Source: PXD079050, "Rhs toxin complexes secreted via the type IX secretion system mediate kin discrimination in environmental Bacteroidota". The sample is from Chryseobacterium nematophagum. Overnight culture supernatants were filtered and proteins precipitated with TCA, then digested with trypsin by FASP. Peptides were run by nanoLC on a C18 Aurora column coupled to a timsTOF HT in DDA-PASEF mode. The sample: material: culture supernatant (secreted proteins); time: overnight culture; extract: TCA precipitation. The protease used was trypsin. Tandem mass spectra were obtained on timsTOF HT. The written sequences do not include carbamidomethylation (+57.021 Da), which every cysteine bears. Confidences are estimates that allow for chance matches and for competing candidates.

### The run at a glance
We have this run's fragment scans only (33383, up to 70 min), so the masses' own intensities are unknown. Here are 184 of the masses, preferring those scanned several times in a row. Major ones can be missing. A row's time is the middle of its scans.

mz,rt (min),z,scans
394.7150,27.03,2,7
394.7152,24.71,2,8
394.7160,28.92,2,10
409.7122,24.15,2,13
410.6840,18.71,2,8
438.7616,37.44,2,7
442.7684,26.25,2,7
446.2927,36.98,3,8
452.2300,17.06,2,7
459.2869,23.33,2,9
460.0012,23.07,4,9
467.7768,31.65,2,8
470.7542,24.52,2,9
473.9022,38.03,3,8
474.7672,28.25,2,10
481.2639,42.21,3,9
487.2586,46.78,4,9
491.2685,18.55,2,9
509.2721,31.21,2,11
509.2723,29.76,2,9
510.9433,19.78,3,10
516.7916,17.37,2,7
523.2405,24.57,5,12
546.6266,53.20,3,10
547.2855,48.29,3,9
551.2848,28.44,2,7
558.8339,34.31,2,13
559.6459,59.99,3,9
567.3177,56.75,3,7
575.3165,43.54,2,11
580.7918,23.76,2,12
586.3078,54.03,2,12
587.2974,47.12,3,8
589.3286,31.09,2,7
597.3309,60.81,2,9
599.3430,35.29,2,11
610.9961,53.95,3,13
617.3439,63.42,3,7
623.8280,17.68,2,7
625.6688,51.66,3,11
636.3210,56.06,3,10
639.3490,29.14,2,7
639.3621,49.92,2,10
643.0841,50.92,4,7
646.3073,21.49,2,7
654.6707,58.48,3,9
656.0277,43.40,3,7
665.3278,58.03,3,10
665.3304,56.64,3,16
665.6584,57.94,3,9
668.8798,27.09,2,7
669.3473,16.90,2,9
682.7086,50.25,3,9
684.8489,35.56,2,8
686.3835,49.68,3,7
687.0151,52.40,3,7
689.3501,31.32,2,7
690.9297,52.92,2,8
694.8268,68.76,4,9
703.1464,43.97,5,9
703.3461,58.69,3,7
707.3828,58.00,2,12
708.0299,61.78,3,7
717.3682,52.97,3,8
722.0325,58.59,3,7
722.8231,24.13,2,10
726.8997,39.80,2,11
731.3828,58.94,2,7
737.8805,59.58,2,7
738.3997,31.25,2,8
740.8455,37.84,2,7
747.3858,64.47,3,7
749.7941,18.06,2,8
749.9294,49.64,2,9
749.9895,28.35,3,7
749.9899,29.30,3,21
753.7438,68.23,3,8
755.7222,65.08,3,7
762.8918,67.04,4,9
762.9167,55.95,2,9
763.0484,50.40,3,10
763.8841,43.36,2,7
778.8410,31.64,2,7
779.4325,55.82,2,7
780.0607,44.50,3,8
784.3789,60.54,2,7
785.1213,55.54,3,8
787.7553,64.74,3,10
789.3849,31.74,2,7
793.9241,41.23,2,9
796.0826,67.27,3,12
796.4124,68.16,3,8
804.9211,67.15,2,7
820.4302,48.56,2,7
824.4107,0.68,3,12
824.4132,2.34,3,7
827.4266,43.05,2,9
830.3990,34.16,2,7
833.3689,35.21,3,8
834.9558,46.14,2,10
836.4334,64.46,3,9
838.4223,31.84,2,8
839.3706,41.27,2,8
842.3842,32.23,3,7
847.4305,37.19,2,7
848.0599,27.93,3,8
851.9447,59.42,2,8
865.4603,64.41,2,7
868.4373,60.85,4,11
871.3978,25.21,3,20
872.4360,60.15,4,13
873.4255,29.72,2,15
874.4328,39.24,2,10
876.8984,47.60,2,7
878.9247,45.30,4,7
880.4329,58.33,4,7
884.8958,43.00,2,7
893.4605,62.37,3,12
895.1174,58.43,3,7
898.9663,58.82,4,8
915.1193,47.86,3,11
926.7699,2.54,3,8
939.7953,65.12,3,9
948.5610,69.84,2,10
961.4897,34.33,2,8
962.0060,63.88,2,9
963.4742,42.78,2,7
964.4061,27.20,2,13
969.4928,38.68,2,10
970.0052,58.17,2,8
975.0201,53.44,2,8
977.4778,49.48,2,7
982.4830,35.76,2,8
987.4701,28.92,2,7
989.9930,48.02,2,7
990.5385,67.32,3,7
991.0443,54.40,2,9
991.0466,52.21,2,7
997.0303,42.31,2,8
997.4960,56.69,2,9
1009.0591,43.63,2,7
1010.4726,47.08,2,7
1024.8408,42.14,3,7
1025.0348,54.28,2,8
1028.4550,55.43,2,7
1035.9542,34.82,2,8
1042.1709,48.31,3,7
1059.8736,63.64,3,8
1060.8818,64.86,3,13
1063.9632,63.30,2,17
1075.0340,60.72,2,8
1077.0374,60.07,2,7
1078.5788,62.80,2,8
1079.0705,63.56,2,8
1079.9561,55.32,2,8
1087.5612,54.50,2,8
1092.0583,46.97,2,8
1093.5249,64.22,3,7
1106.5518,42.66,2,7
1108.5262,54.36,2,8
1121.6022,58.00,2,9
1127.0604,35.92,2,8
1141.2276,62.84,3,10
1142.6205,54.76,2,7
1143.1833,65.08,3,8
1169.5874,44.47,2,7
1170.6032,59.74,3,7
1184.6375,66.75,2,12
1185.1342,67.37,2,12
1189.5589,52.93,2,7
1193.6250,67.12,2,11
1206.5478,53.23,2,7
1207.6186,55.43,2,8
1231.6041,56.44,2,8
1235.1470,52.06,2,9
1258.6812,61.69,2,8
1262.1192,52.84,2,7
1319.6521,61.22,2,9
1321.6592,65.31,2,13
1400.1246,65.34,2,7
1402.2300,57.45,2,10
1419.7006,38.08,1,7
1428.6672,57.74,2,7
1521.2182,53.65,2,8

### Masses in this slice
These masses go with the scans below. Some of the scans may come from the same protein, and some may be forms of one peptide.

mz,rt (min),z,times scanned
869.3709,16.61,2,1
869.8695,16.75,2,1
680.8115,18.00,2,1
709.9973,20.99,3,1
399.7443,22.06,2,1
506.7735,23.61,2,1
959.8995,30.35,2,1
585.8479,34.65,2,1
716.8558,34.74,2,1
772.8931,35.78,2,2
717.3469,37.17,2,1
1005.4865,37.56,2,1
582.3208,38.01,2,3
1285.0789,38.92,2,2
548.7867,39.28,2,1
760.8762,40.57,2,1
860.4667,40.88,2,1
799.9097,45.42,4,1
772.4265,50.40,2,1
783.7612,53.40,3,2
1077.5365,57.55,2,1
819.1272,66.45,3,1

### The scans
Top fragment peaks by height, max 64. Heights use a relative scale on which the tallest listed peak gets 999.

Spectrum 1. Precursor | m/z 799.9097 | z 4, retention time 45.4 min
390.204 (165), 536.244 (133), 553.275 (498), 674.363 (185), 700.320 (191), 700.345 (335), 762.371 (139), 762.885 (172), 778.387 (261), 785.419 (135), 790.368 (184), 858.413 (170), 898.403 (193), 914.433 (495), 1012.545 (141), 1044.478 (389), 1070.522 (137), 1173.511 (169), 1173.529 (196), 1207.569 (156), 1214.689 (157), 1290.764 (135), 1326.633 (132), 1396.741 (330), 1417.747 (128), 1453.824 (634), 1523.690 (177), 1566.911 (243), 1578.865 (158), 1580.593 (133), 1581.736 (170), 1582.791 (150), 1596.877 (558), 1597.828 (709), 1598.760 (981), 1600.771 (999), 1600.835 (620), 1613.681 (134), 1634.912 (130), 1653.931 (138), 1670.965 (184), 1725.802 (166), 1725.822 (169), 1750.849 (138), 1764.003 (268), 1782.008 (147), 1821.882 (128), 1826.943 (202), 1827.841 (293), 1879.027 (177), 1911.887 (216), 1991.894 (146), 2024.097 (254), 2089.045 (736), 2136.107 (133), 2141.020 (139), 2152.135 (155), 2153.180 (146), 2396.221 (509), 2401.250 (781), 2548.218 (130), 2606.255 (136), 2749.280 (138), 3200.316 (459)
Candidates:
1. NVVIEKPIHIFYISQNQEENTFYNTR | 0.90
From: Fe-S cluster assembly protein SufD (sufD, A0A3M7LH30)
Peak assignments:
390.204	y3
553.275	y4
700.345	y5
1044.478	y8
1173.511	y9
1290.764	b11
1453.824	b12
1566.911	b13
1653.931	b14
1782.008	b15
2024.097	b17
1012.545	b17^2
2153.180	b18
2396.221	b20
536.244	y4-17
898.403	y7-17
1613.681	y13-17
1725.802	y14-18
1764.003	b15-18
1879.027	b16-17
2136.107	b18-17

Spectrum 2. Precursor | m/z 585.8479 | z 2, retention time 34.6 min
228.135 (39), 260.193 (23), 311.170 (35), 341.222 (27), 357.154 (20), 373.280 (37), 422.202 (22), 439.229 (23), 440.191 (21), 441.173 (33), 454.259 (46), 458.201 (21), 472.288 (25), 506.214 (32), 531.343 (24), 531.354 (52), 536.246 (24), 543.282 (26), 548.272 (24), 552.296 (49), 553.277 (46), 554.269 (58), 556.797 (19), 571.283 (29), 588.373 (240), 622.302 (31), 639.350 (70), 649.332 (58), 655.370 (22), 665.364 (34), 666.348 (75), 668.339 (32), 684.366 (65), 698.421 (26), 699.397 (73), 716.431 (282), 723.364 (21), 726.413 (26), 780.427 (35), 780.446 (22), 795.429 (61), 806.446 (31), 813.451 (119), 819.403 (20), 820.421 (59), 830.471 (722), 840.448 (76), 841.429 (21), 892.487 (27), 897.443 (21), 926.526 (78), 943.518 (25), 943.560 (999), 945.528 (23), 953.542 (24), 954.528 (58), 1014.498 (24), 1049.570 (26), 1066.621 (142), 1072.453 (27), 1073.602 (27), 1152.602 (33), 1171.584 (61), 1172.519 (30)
Candidates:
1. NIINQGGTILK | 0.99
From: ATP-dependent 6-phosphofructokinase (pfkA, A0A3M7L7P1)
Peak assignments:
260.193	y2
373.280	y3
531.354	y5
588.373	y6
716.431	y7
830.471	y8
943.560	y9
472.288	y9^2
228.135	b2
341.222	b3
698.421	y7-18
699.397	y7-17
813.451	y8-17
926.526	y9-17
357.154	NQGG internal

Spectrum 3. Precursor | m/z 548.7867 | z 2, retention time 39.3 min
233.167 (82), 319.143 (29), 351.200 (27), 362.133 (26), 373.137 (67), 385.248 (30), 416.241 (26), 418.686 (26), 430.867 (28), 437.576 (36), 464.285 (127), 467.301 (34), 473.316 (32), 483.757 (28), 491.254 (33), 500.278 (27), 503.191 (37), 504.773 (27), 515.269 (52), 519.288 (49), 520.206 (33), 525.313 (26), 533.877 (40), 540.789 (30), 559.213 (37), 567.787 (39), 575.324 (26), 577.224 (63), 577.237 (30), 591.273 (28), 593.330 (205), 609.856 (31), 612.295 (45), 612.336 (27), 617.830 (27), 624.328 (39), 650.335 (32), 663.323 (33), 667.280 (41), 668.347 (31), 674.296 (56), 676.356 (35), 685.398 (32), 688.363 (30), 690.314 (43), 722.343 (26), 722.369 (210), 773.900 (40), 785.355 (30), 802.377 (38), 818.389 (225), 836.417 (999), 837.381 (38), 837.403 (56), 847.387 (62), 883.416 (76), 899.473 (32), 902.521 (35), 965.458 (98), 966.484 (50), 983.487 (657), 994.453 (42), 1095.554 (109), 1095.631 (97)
Candidates:
1. IFNEEFGIK | 0.99
From: ATP-dependent 6-phosphofructokinase (pfkA, A0A3M7L7P1)
Peak assignments:
464.285	y4
593.330	y5
722.369	y6
836.417	y7
983.487	y8
837.381	b7
575.324	y5-18
233.167	a2
373.137	NEE internal
520.206	FNEE internal

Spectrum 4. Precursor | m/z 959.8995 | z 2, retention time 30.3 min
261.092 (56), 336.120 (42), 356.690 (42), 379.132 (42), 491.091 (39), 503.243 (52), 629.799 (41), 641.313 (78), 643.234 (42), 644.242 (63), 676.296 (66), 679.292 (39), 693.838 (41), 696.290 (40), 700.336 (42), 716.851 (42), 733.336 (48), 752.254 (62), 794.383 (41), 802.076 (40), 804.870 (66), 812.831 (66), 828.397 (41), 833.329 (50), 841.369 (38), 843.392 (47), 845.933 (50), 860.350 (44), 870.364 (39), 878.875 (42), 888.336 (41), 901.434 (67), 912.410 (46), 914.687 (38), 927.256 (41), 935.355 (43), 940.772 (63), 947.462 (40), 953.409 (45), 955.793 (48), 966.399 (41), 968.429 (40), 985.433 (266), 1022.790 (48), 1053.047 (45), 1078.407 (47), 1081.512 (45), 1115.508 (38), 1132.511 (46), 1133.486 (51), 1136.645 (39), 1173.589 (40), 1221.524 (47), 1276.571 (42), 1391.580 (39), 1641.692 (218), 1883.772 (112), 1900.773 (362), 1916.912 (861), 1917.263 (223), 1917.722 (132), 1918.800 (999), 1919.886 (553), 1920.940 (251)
Candidates:
1. YNSYN[+0.9840]GSFGSSNSSSGFR | 0.70
From: Prolyl-tRNA synthetase (D1632_13565, A0A3M7LAS1), if the peptide is right
Peak assignments:
841.369	y8
985.433	y10
1132.511	y11
1276.571	y13
1391.580	y14
696.290	y14^2
1641.692	y16
643.234	b5
1078.407	b10
812.831	y16-17^2
261.092	b2-17

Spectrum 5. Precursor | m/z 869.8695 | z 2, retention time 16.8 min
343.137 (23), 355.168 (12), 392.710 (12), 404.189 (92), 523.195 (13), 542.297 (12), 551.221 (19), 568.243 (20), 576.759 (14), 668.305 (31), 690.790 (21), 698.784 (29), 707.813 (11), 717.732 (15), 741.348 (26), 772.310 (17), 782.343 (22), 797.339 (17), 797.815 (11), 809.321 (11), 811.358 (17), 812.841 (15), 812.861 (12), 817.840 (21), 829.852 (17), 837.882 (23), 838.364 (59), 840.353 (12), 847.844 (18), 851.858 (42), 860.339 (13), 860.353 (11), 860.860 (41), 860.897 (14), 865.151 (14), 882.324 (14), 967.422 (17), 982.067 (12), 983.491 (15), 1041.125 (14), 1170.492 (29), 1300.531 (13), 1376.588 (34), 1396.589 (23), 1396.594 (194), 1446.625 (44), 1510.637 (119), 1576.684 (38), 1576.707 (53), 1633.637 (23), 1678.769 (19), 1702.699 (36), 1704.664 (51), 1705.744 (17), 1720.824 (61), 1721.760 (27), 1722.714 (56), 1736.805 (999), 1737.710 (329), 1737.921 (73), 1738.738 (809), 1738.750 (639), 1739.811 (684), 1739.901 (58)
Candidates:
1. NNNPQGM[+15.9949]QGNTYN[+0.9840]GGR | 0.85
From: Prolyl-tRNA synthetase (D1632_13565, A0A3M7LAS1)
Peak assignments:
404.189	y4
668.305	y6
782.343	y7
967.422	y9
1396.589	y13
1510.637	y14
812.841	y15^2
343.137	b3
568.243	b5
772.310	b7
551.221	b5-17
860.860	precursor-18^2

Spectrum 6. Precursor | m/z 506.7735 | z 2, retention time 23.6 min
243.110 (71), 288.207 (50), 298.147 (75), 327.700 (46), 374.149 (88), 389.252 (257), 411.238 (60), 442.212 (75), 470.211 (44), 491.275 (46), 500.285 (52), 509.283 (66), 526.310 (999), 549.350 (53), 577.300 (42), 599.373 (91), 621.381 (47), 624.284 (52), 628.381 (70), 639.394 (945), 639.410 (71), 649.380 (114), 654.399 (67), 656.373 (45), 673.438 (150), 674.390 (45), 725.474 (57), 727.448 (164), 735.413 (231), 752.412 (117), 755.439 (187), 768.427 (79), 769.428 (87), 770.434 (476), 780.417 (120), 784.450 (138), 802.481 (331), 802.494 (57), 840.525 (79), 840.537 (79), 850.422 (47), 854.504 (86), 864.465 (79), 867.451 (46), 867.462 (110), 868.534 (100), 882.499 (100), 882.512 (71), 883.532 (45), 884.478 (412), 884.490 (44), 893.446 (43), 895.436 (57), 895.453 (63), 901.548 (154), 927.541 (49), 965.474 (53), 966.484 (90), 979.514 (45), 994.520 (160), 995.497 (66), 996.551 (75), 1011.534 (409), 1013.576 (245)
Candidates:
1. GANMLHTIR | 0.99
From: M1 family peptidase (D1632_12175, A0A3M7L8N3)
Peak assignments:
288.207	y2
389.252	y3
526.310	y4
639.394	y5
770.434	y6
884.478	y7
243.110	b3
374.149	b4
509.283	y4-17
621.381	y5-18
867.451	y7-17
470.211	b5-17

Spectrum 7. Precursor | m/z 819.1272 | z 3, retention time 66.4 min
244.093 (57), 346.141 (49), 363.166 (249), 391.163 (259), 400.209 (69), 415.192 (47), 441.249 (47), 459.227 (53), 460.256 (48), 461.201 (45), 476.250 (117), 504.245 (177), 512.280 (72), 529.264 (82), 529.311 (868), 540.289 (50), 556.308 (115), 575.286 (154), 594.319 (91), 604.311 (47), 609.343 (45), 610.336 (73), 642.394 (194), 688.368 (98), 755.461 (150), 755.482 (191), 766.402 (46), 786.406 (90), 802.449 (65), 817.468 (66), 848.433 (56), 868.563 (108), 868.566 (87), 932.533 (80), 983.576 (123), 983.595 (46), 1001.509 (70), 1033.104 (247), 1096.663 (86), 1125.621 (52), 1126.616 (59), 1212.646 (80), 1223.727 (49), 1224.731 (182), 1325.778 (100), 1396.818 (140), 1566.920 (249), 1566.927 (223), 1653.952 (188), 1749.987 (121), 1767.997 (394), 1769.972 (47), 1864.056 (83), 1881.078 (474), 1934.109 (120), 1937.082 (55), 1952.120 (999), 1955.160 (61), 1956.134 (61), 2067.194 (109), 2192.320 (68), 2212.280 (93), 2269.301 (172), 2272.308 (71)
Candidates:
1. DAGFIALNSGLATGALDILIPERK | 0.99
From: ATP-dependent 6-phosphofructokinase (pfkA, A0A3M7L7P1)
Peak assignments:
529.311	y4
642.394	y5
755.482	y6
868.563	y7
983.595	y8
1096.663	y9
1224.731	y11
1325.778	y12
1396.818	y13
755.461	y14^2
1566.920	y15
1653.952	y16
1767.997	y17
1881.078	y18
1952.120	y19
1033.104	y20^2
2212.280	y21
2269.301	y22
244.093	b3
391.163	b4
504.245	b5
575.286	b6
688.368	b7
512.280	y4-17
1749.987	y17-18
1864.056	y18-17
932.533	y18-17^2
1934.109	y19-18
363.166	a4
476.250	a5

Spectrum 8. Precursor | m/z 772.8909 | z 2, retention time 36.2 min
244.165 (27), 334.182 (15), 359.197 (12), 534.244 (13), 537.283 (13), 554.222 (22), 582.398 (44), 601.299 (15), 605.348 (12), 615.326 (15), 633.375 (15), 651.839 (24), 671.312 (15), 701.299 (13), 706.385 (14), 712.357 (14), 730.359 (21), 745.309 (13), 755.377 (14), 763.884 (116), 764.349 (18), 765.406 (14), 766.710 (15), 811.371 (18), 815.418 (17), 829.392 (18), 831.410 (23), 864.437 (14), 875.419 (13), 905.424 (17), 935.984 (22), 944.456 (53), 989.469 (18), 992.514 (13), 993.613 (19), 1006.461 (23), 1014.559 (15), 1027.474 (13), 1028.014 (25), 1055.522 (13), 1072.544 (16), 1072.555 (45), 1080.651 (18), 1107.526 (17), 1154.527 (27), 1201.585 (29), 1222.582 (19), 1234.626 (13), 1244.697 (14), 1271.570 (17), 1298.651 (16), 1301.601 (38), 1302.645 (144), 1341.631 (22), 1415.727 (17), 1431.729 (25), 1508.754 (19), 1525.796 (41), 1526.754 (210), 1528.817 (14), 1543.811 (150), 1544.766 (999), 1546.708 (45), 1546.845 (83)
Candidates:
1. EITEKEYNFFPK | 0.99
From: Fe-S cluster assembly protein SufD (sufD, A0A3M7LH30)
Peak assignments:
244.165	y2
815.418	y6
944.456	y7
1072.544	y8
1201.585	y9
601.299	y9^2
1302.645	y10
1415.727	y11
730.359	b6
1154.527	b9
1301.601	b10
1055.522	y8-17
712.357	b6-18
875.419	b7-18
989.469	b8-18
763.884	precursor-18^2
1544.766	precursor
554.222	EYNF internal

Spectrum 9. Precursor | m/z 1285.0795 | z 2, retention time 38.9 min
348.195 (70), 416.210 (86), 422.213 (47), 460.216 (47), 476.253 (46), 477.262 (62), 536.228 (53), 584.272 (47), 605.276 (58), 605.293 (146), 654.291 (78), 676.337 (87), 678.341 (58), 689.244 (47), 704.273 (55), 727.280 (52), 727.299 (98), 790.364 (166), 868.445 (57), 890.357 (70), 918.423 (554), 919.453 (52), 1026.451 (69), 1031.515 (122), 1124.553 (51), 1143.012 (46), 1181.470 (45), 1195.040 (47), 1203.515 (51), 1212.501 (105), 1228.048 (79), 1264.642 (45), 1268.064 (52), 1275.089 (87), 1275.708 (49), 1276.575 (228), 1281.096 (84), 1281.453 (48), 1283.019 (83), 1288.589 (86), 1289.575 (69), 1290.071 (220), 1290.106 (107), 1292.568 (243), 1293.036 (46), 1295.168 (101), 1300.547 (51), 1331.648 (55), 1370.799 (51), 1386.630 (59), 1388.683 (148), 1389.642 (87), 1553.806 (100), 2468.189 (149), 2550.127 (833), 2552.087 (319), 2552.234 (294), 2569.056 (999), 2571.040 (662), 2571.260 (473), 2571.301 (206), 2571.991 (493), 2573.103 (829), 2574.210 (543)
Candidates:
1. VGEYYDYYQGSNVIQNAEQNSK | 0.90
From: Prolyl-tRNA synthetase (D1632_13565, A0A3M7LAS1)
Peak assignments:
476.253	y4
605.293	y5
676.337	y6
790.364	y7
918.423	y8
1031.515	y9
1331.648	y12
1388.683	y13
727.299	b6
890.357	b7
1181.470	b9
1276.575	precursor-17^2

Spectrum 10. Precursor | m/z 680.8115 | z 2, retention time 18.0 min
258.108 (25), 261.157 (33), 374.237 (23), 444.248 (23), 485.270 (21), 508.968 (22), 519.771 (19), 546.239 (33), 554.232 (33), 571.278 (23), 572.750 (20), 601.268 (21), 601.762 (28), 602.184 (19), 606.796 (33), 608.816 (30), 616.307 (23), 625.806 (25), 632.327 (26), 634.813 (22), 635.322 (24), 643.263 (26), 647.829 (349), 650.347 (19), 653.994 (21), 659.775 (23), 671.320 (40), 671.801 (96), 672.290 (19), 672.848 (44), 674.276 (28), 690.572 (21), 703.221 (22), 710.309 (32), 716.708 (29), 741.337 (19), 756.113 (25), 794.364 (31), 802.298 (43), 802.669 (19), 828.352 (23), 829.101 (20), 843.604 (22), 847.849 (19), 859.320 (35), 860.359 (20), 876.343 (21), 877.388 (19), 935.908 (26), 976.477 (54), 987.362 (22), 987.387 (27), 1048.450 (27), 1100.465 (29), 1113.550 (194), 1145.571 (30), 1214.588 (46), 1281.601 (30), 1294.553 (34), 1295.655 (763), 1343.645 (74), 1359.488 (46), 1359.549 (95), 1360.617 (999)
Candidates:
1. CSHGCTVGQLNK | 0.90
From: Fe-S cluster assembly protein SufD (sufD, A0A3M7LH30)
Peak assignments:
261.157	y2
374.237	y3
976.477	y9
1113.550	y10
602.184	b5
703.221	b6
802.298	b7
859.320	b8
987.387	b9
1100.465	b10
485.270	y4-17
671.801	precursor-18^2
672.290	precursor-17^2
1360.617	precursor

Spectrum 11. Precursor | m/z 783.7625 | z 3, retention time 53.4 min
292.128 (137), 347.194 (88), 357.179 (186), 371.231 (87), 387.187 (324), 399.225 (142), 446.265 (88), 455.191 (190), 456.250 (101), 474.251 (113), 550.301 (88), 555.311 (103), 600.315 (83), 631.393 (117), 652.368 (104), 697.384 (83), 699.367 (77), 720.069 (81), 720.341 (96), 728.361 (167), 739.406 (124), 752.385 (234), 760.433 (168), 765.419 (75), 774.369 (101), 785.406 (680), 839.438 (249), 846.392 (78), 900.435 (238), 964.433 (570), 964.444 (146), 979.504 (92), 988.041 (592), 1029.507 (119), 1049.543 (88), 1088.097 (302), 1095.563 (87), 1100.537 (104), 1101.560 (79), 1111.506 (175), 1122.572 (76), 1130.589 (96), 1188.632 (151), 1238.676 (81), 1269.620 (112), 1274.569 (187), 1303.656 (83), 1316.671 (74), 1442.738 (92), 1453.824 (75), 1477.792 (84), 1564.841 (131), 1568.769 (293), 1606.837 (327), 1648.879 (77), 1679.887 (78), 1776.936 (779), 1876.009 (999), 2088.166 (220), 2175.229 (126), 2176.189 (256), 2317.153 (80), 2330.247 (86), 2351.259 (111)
Candidates:
1. SSSIVVVAEGEKLANIYELAEK | 0.99
From: ATP-dependent 6-phosphofructokinase (pfkA, A0A3M7L7P1)
Peak assignments:
347.194	y3
752.385	y6
979.504	y8
1477.792	y13
739.406	y13^2
1606.837	y14
839.438	y15^2
1776.936	y16
1876.009	y17
988.041	y18^2
2088.166	y19
1088.097	y20^2
474.251	b5
357.179	b4-18
456.250	b5-18
555.311	b6-18
446.265	a5
371.231	EKL internal
399.225	VVAE internal

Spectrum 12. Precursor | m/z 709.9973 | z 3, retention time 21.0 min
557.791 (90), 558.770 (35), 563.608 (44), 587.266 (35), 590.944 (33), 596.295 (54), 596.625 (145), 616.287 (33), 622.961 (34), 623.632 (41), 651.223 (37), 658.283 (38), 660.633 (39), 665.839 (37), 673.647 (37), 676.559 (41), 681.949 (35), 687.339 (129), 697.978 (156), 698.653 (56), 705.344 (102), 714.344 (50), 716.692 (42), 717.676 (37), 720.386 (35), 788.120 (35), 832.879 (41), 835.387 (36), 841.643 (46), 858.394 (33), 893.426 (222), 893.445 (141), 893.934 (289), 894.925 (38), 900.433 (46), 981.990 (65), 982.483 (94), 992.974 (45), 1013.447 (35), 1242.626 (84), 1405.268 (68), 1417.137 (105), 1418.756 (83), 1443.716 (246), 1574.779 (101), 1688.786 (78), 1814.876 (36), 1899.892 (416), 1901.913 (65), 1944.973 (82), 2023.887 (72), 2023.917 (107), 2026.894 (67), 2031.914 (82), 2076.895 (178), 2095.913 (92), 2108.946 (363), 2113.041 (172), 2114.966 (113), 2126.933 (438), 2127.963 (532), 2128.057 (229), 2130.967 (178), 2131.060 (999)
Candidates:
1. NNNPNMNSQPRPNYSQPR | 0.90
From: Prolyl-tRNA synthetase (D1632_13565, A0A3M7LAS1)
Peak assignments:
557.791	y9^2
1242.626	y10
1443.716	y12
1574.779	y13
1688.786	y14
893.426	y15^2
1899.892	y16
2127.963	precursor
893.934	y15^2 M+1

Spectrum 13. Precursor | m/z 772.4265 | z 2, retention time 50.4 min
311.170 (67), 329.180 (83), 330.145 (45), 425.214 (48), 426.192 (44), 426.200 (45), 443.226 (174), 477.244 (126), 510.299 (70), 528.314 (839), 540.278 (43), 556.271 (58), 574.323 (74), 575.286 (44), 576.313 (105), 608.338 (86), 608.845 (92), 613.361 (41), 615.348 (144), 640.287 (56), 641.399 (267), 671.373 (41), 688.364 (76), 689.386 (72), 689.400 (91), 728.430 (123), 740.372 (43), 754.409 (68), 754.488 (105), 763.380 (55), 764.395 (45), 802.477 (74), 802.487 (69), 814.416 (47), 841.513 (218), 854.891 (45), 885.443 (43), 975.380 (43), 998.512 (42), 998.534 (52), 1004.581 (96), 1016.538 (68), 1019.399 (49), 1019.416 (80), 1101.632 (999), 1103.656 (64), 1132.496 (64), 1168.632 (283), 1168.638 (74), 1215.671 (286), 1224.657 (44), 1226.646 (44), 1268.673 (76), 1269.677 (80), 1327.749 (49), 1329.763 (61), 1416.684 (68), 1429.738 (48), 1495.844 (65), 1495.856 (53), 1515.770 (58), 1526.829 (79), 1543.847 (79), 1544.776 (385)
Candidates:
1. NTINPYSIIPNIGK | 0.99
From: M1 family peptidase (D1632_12175, A0A3M7L8N3)
Peak assignments:
528.314	y5
641.399	y6
754.488	y7
841.513	y8
1004.581	y9
1101.632	y10
1215.671	y11
608.338	y11^2
329.180	b3
443.226	b4
540.278	b5
1016.538	b9
311.170	b3-18
425.214	b4-18
426.200	b4-17
885.443	b8-18
998.534	b9-18
1543.847	precursor
574.323	PYSII internal
671.373	PYSIIP internal
608.845	y11^2 M+1

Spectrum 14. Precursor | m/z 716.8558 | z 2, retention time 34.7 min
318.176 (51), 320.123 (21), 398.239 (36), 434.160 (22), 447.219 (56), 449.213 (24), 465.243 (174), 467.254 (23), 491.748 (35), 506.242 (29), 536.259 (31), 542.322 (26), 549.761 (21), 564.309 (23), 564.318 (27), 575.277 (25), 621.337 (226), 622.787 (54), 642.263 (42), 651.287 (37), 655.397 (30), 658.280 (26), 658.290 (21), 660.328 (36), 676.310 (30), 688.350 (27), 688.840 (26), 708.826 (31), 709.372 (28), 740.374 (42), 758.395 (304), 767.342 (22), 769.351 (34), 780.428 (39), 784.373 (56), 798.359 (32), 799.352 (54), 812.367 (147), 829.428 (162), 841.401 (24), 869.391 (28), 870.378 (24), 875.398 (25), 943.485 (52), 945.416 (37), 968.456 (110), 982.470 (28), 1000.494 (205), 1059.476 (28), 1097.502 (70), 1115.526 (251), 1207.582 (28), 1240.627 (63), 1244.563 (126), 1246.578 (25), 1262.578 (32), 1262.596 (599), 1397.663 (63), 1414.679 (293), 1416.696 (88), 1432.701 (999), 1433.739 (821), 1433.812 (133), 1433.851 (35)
Candidates:
1. GIFDGNAHGVFNGK | 0.99
From: Fe-S cluster assembly protein SufD (sufD, A0A3M7LH30)
Peak assignments:
465.243	y4
564.318	y5
621.337	y6
758.395	y7
829.428	y8
943.485	y9
1000.494	y10
1262.596	y12
688.350	y13^2
318.176	b3
812.367	b8
869.391	b9
968.456	b10
1115.526	b11
1244.563	y12-18
622.787	y12-18^2
658.280	b7-17
1097.502	b11-18
549.761	b11-17^2
784.373	a8
1432.701	precursor
320.123	FDG internal

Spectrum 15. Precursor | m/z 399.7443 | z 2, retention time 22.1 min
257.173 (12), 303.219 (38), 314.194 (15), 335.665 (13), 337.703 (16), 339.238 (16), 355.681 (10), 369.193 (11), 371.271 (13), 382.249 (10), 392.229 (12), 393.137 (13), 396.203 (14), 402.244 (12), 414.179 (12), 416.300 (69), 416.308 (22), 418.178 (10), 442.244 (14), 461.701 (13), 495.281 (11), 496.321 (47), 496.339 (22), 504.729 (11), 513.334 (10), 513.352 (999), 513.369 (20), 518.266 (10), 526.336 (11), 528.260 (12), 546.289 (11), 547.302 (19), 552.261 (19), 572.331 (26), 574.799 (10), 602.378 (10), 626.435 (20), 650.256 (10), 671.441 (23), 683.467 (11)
Candidates:
1. DGIPLKR | 0.99
From: 3-oxoacyl-[acyl-carrier-protein] reductase (fabG, A0A3M7TC41)
Peak assignments:
303.219	y2
416.300	y3
513.352	y4
626.435	y5
683.467	y6
496.321	y4-17
339.238	PLK internal

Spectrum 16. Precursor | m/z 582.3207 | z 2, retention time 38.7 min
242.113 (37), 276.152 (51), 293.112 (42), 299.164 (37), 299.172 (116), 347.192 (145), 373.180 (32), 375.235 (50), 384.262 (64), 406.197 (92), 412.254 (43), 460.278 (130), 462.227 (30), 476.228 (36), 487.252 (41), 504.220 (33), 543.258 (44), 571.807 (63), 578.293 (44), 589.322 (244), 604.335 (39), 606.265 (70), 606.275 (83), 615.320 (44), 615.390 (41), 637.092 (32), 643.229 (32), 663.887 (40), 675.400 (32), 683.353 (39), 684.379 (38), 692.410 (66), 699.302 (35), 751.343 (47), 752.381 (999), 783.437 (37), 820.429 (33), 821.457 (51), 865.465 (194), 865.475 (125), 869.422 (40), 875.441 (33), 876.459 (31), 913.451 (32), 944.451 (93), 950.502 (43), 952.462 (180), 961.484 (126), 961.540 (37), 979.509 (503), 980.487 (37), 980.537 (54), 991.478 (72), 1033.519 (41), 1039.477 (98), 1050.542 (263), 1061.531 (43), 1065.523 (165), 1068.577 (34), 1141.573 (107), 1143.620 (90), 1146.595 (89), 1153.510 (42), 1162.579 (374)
Relative to scan 11, this peptide measures about 1185.64 Da lighter. The peaks in common include that scan's y3, y6 and y8.
Candidates:
1. LANIYELAEK | 0.99
From: ATP-dependent 6-phosphofructokinase (pfkA, A0A3M7L7P1)
Peak assignments:
276.152	y2
347.192	y3
460.278	y4
589.322	y5
752.381	y6
865.465	y7
979.509	y8
1050.542	y9
299.172	b3
412.254	b4
1033.519	y9-17
384.262	a4
293.112	YE internal
406.197	IYE internal

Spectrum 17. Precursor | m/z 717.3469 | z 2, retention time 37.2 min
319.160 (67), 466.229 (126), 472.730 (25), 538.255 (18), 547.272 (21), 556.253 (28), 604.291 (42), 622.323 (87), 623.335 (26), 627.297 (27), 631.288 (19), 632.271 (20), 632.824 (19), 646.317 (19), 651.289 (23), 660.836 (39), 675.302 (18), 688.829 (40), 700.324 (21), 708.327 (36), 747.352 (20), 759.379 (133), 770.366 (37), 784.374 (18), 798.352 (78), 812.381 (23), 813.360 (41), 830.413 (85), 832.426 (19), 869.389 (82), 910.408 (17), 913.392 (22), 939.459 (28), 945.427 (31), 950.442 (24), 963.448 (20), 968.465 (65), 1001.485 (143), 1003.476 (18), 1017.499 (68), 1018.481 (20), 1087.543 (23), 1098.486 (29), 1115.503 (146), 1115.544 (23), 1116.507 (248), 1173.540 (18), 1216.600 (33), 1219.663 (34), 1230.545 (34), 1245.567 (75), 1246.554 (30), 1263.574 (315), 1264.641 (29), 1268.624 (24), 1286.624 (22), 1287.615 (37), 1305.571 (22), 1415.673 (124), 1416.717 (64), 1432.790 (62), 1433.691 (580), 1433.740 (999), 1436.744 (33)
Compared with scan 14, this peptide measures about 0.98 Da heavier. Shared peaks include that scan's b8, b9, b10 and b11. Shifted by that mass: scan 14's y4 to 466.229, y6 to 622.323, y7 to 759.379, y8 to 830.413, y10 to 1001.485.
Candidates:
1. GIFDGNAHGVFN[+0.9840]GK | 0.98
From: Fe-S cluster assembly protein SufD (sufD, A0A3M7LH30)
Peak assignments:
319.160	y3
466.229	y4
622.323	y6
759.379	y7
830.413	y8
472.730	y9^2
1001.485	y10
1116.507	y11
1263.574	y12
688.829	y13^2
675.302	b7
812.381	b8
869.389	b9
968.465	b10
1115.544	b11
1230.545	b12
1245.567	y12-18
1246.554	y12-17
950.442	b10-18
1098.486	b11-17
784.374	a8
708.327	precursor-18^2

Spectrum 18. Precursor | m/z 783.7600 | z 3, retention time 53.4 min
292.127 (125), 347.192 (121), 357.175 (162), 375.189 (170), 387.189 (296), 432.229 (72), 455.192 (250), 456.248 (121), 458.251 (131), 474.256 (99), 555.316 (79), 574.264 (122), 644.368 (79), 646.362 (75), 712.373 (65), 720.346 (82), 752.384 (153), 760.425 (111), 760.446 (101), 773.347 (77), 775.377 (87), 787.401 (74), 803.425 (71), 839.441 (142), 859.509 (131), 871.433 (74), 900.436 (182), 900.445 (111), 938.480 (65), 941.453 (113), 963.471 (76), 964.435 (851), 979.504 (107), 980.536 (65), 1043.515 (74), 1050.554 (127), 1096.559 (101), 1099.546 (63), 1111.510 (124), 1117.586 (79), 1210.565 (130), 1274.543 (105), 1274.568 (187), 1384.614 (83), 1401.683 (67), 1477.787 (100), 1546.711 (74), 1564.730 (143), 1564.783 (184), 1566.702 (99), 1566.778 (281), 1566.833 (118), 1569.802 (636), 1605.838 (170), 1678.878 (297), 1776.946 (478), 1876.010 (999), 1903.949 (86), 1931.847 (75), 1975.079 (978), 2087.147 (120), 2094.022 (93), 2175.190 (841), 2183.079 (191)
The same precursor as scan 11 and at about the same time. The peaks in common include scan 11's b5, y3, y6, y8, y13, y15^2, y16 and y17.
Candidates:
1. SSSIVVVAEGEKLANIYELAEK | 0.99
From: ATP-dependent 6-phosphofructokinase (pfkA, A0A3M7L7P1)
Peak assignments:
347.192	y3
752.384	y6
979.504	y8
1050.554	y9
646.362	y11^2
1477.787	y13
839.441	y15^2
1776.946	y16
1876.010	y17
1975.079	y18
2175.190	y20
375.189	b4
474.256	b5
357.175	b4-18
456.248	b5-18
555.316	b6-18

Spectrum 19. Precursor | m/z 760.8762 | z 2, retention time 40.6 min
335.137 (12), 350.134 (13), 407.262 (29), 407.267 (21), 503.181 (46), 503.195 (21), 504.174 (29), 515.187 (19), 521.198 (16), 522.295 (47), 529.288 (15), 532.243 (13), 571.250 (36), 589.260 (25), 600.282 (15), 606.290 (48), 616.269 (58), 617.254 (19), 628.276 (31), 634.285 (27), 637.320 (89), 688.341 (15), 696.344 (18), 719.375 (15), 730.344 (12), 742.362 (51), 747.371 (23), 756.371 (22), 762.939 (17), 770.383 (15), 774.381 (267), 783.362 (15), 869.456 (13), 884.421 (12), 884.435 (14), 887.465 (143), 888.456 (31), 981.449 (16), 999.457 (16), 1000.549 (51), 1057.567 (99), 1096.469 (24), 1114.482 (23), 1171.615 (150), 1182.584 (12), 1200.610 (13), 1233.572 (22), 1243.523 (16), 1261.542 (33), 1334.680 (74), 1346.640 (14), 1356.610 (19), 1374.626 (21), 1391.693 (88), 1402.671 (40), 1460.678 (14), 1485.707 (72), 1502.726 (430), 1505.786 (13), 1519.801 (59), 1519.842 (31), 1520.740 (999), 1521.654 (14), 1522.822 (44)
Candidates:
1. EGYNGLIHDDFLK | 0.99
From: ATP-dependent 6-phosphofructokinase (pfkA, A0A3M7L7P1)
Peak assignments:
407.267	y3
522.295	y4
637.320	y5
774.381	y6
887.465	y7
1000.549	y8
1057.567	y9
529.288	y9^2
1171.615	y10
1334.680	y11
1391.693	y12
696.344	y12^2
350.134	b3
521.198	b5
634.285	b6
747.371	b7
884.421	b8
999.457	b9
1114.482	b10
1261.542	b11
1374.626	b12
756.371	y6-18
869.456	y7-18
503.195	b5-18
504.174	b5-17
616.269	b6-18
617.254	b6-17
730.344	b7-17
981.449	b9-18
1096.469	b10-18
1243.523	b11-18
1356.610	b12-18
606.290	a6
719.375	a7
1346.640	a12
1520.740	precursor
335.137	GYN internal
515.187	HDDF internal

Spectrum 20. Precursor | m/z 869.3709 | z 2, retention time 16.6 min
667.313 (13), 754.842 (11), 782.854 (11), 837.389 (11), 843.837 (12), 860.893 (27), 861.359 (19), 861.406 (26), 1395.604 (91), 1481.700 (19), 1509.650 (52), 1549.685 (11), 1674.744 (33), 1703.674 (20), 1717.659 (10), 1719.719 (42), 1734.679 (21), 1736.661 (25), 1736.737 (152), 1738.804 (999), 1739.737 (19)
Compared with scan 5, this peptide measures about 1.00 Da lighter. Shifted by that mass: that scan's y6 to 667.313, y13 to 1395.604, y14 to 1509.650.
Candidates:
1. NNNPQGM[+15.9949]QGNTYNGGR | 0.60
From: Prolyl-tRNA synthetase (D1632_13565, A0A3M7LAS1), if the peptide is right
Peak assignments:
667.313	y6
1395.604	y13
1509.650	y14

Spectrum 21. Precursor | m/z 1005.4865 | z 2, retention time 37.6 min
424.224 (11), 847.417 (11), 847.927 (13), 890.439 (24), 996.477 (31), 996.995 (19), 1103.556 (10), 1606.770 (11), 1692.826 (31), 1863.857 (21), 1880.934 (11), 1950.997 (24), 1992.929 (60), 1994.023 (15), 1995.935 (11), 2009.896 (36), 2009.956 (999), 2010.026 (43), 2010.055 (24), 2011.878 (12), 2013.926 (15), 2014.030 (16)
Candidates:
1. ETSPVEFDKNYYINYK | 0.90
From: M1 family peptidase (D1632_12175, A0A3M7L8N3)
Peak assignments:
424.224	y3
1692.826	y13
890.439	y14^2
1880.934	y15
1863.857	b15
996.477	precursor-18^2
2009.956	precursor

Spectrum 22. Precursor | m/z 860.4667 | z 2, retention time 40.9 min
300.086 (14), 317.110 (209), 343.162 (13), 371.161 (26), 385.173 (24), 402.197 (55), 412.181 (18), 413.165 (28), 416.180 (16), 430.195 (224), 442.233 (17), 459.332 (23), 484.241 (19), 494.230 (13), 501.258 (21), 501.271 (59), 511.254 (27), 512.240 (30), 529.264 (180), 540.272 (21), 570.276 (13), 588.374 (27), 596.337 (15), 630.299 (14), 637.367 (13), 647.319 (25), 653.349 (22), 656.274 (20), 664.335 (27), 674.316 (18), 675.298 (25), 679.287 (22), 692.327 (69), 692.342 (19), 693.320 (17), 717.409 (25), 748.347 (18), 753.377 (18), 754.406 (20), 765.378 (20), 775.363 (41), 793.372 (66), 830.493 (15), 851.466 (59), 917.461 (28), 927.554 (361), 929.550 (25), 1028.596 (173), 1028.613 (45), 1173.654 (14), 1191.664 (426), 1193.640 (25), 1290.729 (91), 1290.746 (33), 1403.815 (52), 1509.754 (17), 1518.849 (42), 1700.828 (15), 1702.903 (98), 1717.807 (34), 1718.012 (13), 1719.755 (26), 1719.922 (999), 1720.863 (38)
Candidates:
1. SNDLVYTPIEEAIKK | 0.99
From: ATP-dependent 6-phosphofructokinase (pfkA, A0A3M7L7P1)
Peak assignments:
459.332	y4
588.374	y5
717.409	y6
830.493	y7
927.554	y8
1028.596	y9
1191.664	y10
596.337	y10^2
1290.729	y11
1403.815	y12
1518.849	y13
317.110	b3
430.195	b4
529.264	b5
692.327	b6
793.372	b7
1173.654	y10-18
300.086	b3-17
412.181	b4-18
413.165	b4-17
511.254	b5-18
512.240	b5-17
674.316	b6-18
675.298	b6-17
775.363	b7-18
402.197	a4
501.271	a5
664.335	a6
765.378	a7
851.466	precursor-18^2
1719.922	precursor
343.162	NDL internal
442.233	NDLV internal
653.349	PIEEAI internal

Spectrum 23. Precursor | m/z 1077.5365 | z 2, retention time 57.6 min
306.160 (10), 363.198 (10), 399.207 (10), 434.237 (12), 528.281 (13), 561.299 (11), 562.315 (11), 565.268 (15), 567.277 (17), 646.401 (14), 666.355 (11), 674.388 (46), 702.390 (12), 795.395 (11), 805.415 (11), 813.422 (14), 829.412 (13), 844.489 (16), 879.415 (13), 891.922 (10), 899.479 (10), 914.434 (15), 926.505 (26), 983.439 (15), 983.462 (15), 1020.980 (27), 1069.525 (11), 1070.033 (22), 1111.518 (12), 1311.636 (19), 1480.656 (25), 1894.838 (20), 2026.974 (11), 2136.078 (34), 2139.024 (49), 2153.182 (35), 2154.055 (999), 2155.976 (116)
Candidates:
1. LGYGAVIGLMDGQTNVMAGMR | 0.90
From: ATP-dependent 6-phosphofructokinase (pfkA, A0A3M7L7P1)
Peak assignments:
306.160	y2
565.268	y5
879.415	y8
1480.656	y14
1020.980	y20^2
561.299	b6
674.388	b7
844.489	b9
983.462	y19-18^2
2154.055	precursor

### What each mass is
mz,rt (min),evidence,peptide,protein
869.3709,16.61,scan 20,NNNPQGM[+15.9949]QGNTYNGGR (uncertain),"Prolyl-tRNA synthetase (A0A3M7LAS1), if the peptide is right"
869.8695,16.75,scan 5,NNNPQGM[+15.9949]QGNTYN[+0.9840]GGR,Prolyl-tRNA synthetase (A0A3M7LAS1)
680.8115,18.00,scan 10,CSHGCTVGQLNK,sufD
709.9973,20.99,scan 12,NNNPNMNSQPRPNYSQPR,Prolyl-tRNA synthetase (A0A3M7LAS1)
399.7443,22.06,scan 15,DGIPLKR,fabG
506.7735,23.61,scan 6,GANMLHTIR,M1 family peptidase (A0A3M7L8N3)
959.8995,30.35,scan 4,YNSYN[+0.9840]GSFGSSNSSSGFR (uncertain),"Prolyl-tRNA synthetase (A0A3M7LAS1), if the peptide is right"
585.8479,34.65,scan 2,NIINQGGTILK,pfkA
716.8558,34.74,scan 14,GIFDGNAHGVFNGK,sufD
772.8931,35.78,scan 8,EITEKEYNFFPK,sufD
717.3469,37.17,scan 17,GIFDGNAHGVFN[+0.9840]GK,sufD
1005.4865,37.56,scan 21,ETSPVEFDKNYYINYK,M1 family peptidase (A0A3M7L8N3)
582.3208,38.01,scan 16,LANIYELAEK,pfkA
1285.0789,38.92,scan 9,VGEYYDYYQGSNVIQNAEQNSK,Prolyl-tRNA synthetase (A0A3M7LAS1)
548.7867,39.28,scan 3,IFNEEFGIK,pfkA
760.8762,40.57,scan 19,EGYNGLIHDDFLK,pfkA
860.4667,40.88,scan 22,SNDLVYTPIEEAIKK,pfkA
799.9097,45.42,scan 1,NVVIEKPIHIFYISQNQEENTFYNTR,sufD
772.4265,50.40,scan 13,NTINPYSIIPNIGK,M1 family peptidase (A0A3M7L8N3)
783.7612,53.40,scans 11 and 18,SSSIVVVAEGEKLANIYELAEK,pfkA
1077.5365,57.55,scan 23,LGYGAVIGLMDGQTNVMAGMR,pfkA
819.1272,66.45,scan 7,DAGFIALNSGLATGALDILIPERK,pfkA

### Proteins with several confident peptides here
- Scans 1, 8, 10, 14 and 17: 4 peptides of Fe-S cluster assembly protein SufD (sufD, A0A3M7LH30). These scans cover residues 40-51, 144-169, 300-313 and 355-366 of its 421 residues.
- Scans 2, 3, 7, 11, 16, 18, 19, 22 and 23: 8 peptides of ATP-dependent 6-phosphofructokinase (pfkA, A0A3M7L7P1). These scans cover residues 44-56, 64-74, 116-124, 178-201, 220-241 and 276-311 of its 328 residues.
- Scans 5, 9 and 12: 3 peptides of Prolyl-tRNA synthetase (D1632_13565, A0A3M7LAS1). These scans cover residues 65-86, 274-289 and 293-310 of its 363 residues. Scans 4 and 20 may belong here too.
- Scans 6, 13 and 21: 3 peptides of M1 family peptidase (D1632_12175, A0A3M7L8N3). These scans cover residues 220-233, 414-422 and 525-540 of its 542 residues.